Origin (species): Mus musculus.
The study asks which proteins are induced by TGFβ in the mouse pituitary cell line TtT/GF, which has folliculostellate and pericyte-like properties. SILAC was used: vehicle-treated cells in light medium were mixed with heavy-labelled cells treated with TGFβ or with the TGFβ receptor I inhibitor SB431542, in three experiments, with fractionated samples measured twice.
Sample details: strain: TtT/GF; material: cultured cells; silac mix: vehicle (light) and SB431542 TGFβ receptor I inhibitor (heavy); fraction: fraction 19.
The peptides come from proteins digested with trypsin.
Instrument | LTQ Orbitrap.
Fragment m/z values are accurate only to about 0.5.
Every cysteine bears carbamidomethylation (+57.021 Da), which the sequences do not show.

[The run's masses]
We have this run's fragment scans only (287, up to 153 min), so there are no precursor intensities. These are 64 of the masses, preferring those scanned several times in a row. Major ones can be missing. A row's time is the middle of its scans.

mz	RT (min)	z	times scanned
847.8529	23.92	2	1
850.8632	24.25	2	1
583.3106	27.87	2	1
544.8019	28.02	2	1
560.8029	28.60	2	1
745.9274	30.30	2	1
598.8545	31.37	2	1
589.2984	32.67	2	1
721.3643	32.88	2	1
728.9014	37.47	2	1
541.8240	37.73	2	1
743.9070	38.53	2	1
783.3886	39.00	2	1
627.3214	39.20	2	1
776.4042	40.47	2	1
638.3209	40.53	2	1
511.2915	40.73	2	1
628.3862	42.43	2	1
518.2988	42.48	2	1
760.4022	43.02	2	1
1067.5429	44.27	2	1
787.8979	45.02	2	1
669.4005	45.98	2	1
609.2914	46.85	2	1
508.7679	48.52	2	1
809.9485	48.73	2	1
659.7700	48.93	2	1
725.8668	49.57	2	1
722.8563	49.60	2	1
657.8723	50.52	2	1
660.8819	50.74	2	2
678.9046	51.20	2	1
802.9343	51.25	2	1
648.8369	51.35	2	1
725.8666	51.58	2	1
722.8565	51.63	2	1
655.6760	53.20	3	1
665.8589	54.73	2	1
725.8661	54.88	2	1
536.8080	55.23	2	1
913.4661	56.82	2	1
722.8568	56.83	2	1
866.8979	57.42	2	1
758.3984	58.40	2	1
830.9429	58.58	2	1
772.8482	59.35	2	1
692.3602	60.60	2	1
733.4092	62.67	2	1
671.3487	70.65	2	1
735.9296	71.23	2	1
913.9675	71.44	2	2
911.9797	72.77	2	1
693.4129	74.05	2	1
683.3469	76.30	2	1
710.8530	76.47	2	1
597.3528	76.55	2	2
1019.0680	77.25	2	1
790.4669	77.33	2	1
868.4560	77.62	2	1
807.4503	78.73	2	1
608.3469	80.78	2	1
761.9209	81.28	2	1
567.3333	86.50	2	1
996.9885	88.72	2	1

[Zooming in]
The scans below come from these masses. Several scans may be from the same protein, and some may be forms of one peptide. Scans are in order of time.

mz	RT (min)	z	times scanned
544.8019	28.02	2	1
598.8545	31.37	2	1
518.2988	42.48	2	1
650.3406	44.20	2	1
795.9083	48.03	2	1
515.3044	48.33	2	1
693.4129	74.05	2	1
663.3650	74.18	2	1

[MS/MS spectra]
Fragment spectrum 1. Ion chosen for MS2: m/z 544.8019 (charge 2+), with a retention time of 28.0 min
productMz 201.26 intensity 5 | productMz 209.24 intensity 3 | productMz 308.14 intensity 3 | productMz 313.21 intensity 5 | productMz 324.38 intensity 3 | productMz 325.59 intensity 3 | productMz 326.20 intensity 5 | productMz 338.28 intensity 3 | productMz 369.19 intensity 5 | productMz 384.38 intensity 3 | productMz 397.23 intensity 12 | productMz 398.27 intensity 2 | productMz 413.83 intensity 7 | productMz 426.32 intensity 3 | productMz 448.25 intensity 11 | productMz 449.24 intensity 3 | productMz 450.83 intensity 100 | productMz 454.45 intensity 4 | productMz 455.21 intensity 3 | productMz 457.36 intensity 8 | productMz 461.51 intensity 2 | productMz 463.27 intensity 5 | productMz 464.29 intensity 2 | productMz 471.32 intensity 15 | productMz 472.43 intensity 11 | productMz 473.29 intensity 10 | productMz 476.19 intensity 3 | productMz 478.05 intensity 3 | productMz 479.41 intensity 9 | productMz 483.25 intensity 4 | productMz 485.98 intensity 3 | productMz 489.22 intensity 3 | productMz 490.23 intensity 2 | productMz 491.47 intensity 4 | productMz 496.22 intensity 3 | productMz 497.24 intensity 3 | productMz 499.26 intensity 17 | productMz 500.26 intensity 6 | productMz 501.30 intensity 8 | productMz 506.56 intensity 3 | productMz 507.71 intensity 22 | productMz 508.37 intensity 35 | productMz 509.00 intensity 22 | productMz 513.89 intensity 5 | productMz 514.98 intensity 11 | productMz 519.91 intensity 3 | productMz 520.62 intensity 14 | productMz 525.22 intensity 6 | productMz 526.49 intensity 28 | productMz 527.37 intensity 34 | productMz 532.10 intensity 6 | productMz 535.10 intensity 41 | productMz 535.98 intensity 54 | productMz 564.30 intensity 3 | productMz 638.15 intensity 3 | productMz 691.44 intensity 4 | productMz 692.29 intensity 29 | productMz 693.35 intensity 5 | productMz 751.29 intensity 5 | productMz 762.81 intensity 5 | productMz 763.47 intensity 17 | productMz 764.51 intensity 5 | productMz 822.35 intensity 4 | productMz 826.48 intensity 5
Possible peptides:
#1 MGHAGAIIAGGK[Label:13C(6)] | 99%
Peak annotations:
m/z 308.14: b3-H2O
m/z 326.20: b3
m/z 338.28: y4
m/z 369.19: a4
m/z 397.23: b4
m/z 398.27: b4 13C
m/z 450.83: y10++
m/z 479.41: y11++
m/z 525.22: b6
m/z 535.98: precursor-H2O++
m/z 564.30: y6
m/z 692.29: y8
m/z 693.35: y8 13C
m/z 751.29: b8
m/z 763.47: y9
m/z 764.51: y9 13C
m/z 822.35: b9

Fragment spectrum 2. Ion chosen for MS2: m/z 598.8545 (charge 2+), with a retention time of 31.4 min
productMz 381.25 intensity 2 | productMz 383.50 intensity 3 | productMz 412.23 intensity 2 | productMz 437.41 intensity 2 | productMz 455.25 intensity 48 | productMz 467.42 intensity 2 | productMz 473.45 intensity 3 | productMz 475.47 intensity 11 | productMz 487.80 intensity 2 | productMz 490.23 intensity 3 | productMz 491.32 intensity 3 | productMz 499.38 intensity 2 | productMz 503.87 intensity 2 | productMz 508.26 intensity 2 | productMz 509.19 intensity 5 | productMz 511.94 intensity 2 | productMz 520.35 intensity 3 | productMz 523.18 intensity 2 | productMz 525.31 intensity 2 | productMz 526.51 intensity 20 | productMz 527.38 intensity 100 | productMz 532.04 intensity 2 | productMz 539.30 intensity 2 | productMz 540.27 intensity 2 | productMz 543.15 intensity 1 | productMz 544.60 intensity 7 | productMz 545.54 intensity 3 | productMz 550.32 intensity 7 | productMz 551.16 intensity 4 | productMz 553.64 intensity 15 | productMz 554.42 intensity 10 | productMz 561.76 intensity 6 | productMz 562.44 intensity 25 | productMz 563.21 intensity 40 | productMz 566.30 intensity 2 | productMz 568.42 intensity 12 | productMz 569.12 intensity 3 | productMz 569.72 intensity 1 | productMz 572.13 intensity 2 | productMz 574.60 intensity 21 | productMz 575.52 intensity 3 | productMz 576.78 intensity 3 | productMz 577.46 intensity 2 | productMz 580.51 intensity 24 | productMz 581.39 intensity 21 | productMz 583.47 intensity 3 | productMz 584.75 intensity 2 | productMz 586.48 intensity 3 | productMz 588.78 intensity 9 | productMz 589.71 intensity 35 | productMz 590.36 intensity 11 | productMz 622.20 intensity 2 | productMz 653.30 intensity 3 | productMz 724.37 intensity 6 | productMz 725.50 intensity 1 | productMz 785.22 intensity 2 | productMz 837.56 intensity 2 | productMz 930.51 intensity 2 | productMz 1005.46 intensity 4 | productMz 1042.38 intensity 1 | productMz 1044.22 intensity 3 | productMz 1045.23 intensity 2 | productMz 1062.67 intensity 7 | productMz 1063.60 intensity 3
Possible peptides:
#1 K[Label:13C(6)]GPALAIQSGDK[Label:13C(6)] | 99%
Peak annotations:
m/z 455.25: b5-H2O or y9++
m/z 473.45: b5
m/z 526.51: b6-H2O
m/z 527.38: b6-NH3
m/z 540.27: y5
m/z 589.71: precursor-H2O++
m/z 653.30: y6
m/z 724.37: y7
m/z 725.50: y7 13C
m/z 837.56: y8
m/z 1005.46: y10
m/z 1062.67: y11
m/z 1063.60: y11 13C

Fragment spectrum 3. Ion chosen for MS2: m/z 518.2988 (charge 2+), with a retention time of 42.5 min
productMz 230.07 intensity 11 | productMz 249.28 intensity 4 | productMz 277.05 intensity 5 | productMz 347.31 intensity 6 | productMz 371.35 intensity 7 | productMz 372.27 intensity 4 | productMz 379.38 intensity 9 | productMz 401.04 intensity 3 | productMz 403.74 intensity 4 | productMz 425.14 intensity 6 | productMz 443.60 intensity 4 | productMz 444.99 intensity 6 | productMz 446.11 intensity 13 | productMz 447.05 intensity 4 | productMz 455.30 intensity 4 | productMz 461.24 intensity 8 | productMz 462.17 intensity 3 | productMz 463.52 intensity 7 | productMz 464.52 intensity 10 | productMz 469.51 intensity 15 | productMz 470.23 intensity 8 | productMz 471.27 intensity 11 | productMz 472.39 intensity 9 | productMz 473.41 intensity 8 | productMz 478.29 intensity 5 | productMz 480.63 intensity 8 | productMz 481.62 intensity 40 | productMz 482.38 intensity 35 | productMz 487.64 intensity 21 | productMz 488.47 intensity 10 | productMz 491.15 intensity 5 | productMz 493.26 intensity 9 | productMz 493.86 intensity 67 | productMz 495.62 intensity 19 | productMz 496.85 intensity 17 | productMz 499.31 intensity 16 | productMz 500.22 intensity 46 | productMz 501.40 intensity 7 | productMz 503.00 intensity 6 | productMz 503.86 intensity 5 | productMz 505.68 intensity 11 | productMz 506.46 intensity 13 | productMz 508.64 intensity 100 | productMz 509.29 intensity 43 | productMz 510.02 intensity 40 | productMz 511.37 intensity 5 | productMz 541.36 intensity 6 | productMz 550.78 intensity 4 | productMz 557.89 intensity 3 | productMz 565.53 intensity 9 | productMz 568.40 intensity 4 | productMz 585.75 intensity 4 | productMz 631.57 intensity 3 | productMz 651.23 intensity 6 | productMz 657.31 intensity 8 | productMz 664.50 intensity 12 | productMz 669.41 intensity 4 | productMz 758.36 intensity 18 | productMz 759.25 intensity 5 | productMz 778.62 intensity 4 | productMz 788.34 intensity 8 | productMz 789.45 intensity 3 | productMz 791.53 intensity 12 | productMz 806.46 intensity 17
Possible peptides:
#1 NSGLVSVTPR[Label:13C(6)] | 30%
Peak annotations:
m/z 379.38: y3
m/z 461.24: y9++ or y4-NH3
m/z 471.27: b5
m/z 478.29: y4
m/z 509.29: precursor-H2O++
m/z 541.36: b6-NH3
m/z 565.53: y5
m/z 657.31: b7
m/z 664.50: y6
m/z 758.36: b8
m/z 759.25: b8 13C

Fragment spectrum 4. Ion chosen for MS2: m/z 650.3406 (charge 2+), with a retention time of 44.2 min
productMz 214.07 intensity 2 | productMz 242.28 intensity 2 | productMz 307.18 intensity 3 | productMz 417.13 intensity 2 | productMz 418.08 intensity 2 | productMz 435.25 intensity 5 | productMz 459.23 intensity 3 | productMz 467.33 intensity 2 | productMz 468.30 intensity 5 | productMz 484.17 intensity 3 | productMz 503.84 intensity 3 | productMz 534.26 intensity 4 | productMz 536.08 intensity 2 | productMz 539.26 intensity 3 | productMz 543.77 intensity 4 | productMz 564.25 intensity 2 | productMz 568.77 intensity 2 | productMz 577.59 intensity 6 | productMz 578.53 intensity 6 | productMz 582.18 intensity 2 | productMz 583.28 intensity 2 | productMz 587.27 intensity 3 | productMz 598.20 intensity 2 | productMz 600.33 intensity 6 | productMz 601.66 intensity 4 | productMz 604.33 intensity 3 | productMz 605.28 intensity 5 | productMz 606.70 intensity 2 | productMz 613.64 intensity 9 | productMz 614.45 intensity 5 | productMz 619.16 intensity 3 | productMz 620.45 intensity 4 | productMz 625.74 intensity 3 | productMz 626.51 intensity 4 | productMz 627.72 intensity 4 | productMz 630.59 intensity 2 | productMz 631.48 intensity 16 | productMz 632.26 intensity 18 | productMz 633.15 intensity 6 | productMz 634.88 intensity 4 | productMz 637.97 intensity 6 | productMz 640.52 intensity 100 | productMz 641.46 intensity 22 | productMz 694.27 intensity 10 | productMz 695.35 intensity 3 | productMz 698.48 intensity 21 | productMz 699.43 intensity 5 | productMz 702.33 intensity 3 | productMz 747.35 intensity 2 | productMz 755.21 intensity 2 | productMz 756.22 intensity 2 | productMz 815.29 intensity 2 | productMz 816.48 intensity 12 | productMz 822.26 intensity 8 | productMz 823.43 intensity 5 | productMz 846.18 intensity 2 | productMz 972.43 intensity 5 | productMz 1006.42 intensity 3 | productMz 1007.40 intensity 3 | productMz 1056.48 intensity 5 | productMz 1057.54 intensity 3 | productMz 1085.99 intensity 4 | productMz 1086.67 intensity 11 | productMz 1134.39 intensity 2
Possible peptides:
#1 NVNGVNYASVTR[Label:13C(6)] | 85%
Peak annotations:
m/z 467.33: b5-NH3
m/z 468.30: y4
m/z 484.17: b5
m/z 539.26: y5
m/z 598.20: b6
m/z 702.33: y6
m/z 816.48: y7
m/z 972.43: y9
m/z 1086.67: y10

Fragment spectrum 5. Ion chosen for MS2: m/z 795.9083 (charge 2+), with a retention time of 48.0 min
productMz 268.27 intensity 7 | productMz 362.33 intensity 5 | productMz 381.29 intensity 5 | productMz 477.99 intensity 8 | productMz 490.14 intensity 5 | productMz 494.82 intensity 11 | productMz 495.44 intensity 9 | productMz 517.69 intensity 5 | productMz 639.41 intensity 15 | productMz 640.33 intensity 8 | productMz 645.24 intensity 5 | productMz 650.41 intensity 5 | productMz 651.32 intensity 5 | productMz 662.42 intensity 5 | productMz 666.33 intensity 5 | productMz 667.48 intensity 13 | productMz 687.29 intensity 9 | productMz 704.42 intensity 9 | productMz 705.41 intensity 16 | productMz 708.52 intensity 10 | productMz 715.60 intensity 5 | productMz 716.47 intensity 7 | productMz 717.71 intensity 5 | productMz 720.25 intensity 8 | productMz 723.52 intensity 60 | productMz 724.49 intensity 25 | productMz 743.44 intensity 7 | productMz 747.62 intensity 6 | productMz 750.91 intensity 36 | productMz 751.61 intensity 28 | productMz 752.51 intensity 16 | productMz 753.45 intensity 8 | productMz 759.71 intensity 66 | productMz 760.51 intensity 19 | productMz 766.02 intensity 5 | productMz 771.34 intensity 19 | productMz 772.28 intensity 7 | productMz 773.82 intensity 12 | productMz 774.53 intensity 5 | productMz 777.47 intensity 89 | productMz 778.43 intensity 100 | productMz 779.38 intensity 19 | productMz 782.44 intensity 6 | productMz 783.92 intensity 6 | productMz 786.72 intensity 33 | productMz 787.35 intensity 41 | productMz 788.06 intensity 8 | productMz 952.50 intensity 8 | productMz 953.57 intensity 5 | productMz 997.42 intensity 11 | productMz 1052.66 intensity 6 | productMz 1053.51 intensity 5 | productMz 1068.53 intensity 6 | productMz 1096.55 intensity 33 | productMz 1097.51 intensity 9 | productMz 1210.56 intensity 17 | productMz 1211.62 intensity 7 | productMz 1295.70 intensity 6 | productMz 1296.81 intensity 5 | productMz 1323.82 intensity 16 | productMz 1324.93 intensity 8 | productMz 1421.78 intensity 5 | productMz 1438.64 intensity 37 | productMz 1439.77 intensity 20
Possible peptides:
#1 R[Label:13C(6)]NQSFCPTVNLDK[Label:13C(6)] | 99%
Peak annotations:
m/z 268.27: y2
m/z 381.29: y3
m/z 495.44: y4
m/z 639.41: b5
m/z 640.33: b5 13C
m/z 662.42: b11++
m/z 771.34: a6
m/z 774.53: y7-H2O
m/z 782.44: b6-NH3
m/z 787.35: precursor-H2O++
m/z 952.50: y8
m/z 953.57: y8 13C
m/z 997.42: b8
m/z 1068.53: a9
m/z 1096.55: b9
m/z 1097.51: b9 13C
m/z 1210.56: b10
m/z 1211.62: b10 13C
m/z 1295.70: a11
m/z 1421.78: b12-NH3
m/z 1438.64: b12
m/z 1439.77: b12 13C

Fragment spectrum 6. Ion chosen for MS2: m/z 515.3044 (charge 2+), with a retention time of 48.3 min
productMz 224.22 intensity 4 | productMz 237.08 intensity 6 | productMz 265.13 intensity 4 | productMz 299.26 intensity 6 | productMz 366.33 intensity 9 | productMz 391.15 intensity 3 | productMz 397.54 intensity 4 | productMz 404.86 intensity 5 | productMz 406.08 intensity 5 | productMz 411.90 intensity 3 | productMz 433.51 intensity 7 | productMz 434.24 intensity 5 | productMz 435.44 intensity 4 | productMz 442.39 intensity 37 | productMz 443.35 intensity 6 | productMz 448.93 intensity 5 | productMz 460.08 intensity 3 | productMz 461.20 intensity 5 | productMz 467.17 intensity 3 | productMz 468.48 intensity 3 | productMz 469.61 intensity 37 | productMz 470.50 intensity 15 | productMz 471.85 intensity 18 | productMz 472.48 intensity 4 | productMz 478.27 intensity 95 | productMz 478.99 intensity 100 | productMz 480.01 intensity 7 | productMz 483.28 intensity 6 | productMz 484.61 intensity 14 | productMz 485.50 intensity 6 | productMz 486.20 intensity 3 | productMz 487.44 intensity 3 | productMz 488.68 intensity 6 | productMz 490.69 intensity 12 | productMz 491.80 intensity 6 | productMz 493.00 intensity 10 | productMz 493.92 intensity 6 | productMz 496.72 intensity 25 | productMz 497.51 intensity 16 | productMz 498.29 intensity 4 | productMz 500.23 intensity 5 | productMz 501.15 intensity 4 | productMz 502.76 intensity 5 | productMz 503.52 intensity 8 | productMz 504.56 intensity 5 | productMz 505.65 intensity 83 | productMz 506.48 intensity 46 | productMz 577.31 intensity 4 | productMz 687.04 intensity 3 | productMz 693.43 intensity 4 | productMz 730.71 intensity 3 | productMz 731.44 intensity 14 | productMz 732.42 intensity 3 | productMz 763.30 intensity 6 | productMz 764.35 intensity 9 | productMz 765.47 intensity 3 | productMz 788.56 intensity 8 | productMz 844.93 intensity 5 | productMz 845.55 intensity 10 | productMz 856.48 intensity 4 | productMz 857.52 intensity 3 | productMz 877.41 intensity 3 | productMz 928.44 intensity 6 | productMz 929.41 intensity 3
Possible peptides:
#1 SPGGPGPLTLK[Label:13C(6)] | 85%
Peak annotations:
m/z 224.22: b3-H2O
m/z 299.26: b4
m/z 366.33: y7++
m/z 471.85: y10++
m/z 577.31: y5
m/z 731.44: y7
m/z 732.42: y7 13C
m/z 764.35: b9
m/z 765.47: b9 13C
m/z 788.56: y8
m/z 845.55: y9
m/z 877.41: b10

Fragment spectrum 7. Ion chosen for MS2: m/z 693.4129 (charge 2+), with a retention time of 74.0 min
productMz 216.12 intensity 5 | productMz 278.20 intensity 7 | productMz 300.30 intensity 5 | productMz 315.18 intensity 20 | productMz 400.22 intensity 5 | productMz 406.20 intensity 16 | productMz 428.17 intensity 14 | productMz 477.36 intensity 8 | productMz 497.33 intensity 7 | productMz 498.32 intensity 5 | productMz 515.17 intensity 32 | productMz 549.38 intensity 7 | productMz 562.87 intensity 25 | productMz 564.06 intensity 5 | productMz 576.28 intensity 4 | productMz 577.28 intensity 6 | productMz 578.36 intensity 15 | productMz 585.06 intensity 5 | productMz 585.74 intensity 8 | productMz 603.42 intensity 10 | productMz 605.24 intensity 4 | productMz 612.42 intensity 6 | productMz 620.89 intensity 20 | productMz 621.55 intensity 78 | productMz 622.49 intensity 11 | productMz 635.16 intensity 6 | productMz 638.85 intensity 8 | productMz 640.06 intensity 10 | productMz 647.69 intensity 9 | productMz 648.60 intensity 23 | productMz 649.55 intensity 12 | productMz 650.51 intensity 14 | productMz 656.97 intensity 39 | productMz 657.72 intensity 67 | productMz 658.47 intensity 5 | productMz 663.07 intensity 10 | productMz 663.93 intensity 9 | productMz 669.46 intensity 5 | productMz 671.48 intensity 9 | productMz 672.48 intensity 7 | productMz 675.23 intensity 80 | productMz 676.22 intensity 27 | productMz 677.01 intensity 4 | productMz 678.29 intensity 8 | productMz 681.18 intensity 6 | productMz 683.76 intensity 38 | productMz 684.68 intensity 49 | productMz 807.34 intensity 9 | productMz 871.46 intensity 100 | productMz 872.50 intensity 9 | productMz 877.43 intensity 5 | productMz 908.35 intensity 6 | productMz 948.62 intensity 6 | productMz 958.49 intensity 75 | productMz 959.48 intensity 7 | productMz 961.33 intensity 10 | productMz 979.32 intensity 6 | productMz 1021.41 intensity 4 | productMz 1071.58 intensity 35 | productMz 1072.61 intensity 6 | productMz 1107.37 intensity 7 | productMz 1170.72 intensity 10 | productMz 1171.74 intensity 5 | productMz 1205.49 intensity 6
Possible peptides:
#1 SQVISPPLAQAIR[Label:13C(6)] | 99%
Peak annotations:
m/z 216.12: b2
m/z 315.18: b3
m/z 400.22: a4
m/z 428.17: b4
m/z 497.33: b5-H2O
m/z 515.17: b5
m/z 585.74: y11++
m/z 684.68: precursor-H2O++
m/z 871.46: y8
m/z 872.50: y8 13C
m/z 958.49: y9
m/z 959.48: y9 13C
m/z 1021.41: b10
m/z 1071.58: y10
m/z 1072.61: y10 13C
m/z 1170.72: y11
m/z 1171.74: y11 13C
m/z 1205.49: b12

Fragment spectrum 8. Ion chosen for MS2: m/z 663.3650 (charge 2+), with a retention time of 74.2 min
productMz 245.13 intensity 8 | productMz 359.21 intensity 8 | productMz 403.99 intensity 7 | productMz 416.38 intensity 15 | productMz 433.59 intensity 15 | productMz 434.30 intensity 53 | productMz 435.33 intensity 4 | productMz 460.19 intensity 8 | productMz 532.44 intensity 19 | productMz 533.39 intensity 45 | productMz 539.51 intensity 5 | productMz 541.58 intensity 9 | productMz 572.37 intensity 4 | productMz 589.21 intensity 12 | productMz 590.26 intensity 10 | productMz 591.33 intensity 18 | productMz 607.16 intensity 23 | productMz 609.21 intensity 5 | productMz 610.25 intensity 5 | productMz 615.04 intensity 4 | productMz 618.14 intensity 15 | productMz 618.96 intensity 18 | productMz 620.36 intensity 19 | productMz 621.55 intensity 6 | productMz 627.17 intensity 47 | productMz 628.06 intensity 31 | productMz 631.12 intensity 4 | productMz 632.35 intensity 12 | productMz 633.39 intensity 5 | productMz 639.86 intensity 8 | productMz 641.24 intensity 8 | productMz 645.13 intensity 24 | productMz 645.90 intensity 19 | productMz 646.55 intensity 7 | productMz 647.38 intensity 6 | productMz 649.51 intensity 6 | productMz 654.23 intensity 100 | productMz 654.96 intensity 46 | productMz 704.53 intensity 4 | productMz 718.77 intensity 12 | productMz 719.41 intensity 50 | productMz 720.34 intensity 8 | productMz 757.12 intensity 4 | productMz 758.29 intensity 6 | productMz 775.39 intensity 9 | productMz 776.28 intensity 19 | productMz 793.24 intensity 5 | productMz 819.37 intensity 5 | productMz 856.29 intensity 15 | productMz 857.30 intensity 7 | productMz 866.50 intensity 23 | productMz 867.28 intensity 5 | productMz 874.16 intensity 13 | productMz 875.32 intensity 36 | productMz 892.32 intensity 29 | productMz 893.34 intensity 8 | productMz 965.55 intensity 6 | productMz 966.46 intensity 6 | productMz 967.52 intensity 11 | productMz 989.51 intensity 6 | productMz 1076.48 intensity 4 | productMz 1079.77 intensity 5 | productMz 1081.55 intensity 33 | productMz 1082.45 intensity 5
Possible peptides:
#1 IMNTFSVVPSPK[Label:13C(6)] | 99%
Peak annotations:
m/z 245.13: b2
m/z 359.21: b3
m/z 434.30: y4
m/z 435.33: y4 13C
m/z 460.19: b4
m/z 532.44: y10-H2O++
m/z 533.39: y5
m/z 541.58: y10++
m/z 589.21: b5-H2O
m/z 607.16: b5 or y11++
m/z 632.35: y6
m/z 633.39: y6 13C
m/z 654.23: precursor-H2O++
m/z 719.41: y7
m/z 720.34: y7 13C
m/z 775.39: b7-H2O
m/z 776.28: b7-NH3
m/z 793.24: b7
m/z 866.50: y8
m/z 892.32: b8
m/z 893.34: b8 13C
m/z 967.52: y9
m/z 989.51: b9
m/z 1076.48: b10
m/z 1081.55: y10
m/z 1082.45: y10 13C

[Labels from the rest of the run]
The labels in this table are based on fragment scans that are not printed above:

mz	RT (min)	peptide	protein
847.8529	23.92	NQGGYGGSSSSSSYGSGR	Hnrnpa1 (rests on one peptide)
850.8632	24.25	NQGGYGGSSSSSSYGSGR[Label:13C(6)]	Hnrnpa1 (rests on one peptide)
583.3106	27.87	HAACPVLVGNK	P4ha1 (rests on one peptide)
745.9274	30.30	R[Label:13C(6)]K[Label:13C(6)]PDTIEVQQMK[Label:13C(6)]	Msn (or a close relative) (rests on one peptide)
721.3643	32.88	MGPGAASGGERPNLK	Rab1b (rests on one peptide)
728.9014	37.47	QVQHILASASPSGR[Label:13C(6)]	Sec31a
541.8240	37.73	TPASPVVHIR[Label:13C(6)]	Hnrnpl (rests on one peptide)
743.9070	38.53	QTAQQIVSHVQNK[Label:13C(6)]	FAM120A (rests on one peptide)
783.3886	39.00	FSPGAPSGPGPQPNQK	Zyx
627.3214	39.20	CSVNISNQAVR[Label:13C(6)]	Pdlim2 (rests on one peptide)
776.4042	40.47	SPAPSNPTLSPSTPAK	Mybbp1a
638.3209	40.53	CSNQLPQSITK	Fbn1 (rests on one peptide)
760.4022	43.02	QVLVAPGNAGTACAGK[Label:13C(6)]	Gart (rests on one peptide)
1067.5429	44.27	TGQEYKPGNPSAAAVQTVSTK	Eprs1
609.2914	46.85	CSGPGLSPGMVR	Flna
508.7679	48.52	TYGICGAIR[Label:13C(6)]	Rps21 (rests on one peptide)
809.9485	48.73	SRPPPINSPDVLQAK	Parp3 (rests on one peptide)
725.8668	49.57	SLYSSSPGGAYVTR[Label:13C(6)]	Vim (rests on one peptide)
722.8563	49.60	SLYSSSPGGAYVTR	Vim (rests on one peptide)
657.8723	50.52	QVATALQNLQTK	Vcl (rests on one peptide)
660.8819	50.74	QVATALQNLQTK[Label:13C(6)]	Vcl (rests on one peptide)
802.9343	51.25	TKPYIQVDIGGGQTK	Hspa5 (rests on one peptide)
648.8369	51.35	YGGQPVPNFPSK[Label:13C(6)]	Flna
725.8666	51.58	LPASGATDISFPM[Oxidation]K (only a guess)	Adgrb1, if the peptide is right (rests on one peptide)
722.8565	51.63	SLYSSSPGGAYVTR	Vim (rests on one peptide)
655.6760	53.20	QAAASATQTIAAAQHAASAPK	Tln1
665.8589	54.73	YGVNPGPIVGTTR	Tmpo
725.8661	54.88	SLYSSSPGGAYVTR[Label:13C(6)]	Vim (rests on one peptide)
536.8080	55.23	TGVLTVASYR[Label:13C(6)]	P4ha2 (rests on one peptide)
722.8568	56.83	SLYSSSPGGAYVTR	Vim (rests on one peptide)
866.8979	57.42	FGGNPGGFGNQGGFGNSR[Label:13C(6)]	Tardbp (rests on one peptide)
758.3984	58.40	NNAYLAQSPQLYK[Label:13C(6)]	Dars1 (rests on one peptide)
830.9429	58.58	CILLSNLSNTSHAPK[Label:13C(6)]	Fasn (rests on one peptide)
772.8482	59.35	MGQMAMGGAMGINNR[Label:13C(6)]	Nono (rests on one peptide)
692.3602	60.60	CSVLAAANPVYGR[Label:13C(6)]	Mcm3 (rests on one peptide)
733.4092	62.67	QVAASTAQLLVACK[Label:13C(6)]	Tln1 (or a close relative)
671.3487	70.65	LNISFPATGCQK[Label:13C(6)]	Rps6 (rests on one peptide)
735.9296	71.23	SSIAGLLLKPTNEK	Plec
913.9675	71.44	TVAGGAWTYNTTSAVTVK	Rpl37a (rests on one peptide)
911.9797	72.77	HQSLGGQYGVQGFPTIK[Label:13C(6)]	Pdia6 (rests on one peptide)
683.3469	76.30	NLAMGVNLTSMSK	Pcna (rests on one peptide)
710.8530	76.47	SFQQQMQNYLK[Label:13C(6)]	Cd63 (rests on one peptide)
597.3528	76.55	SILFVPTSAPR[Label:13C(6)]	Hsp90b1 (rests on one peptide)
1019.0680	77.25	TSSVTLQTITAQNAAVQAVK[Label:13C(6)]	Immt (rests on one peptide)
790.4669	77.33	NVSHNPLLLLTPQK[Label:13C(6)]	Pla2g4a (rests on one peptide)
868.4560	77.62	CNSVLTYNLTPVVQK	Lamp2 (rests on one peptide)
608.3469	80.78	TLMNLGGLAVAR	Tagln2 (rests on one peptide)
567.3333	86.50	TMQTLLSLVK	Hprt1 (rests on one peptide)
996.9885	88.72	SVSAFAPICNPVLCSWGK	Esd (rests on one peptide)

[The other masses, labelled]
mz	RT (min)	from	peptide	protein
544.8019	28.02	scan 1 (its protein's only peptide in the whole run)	MGHAGAIIAGGK[Label:13C(6)]	Suclg1 (rests on one peptide)
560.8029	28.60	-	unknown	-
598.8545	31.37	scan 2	K[Label:13C(6)]GPALAIQSGDK[Label:13C(6)]	Rbm14
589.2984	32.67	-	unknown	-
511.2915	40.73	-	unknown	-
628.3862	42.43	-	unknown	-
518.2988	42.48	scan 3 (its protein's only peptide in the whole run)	NSGLVSVTPR[Label:13C(6)] (only a guess)	Nup133, if the peptide is right (rests on one peptide)
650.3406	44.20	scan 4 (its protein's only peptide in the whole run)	NVNGVNYASVTR[Label:13C(6)]	Ctsz (rests on one peptide)
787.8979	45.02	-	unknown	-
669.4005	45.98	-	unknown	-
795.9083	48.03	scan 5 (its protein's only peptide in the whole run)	R[Label:13C(6)]NQSFCPTVNLDK[Label:13C(6)]	Rpl27a (rests on one peptide)
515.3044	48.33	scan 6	SPGGPGPLTLK[Label:13C(6)]	Zyx
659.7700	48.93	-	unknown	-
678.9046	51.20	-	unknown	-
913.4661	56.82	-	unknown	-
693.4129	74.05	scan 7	SQVISPPLAQAIR[Label:13C(6)]	Tmpo
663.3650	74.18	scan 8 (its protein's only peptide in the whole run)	IMNTFSVVPSPK[Label:13C(6)]	Tubb4b (or a close relative) (rests on one peptide)
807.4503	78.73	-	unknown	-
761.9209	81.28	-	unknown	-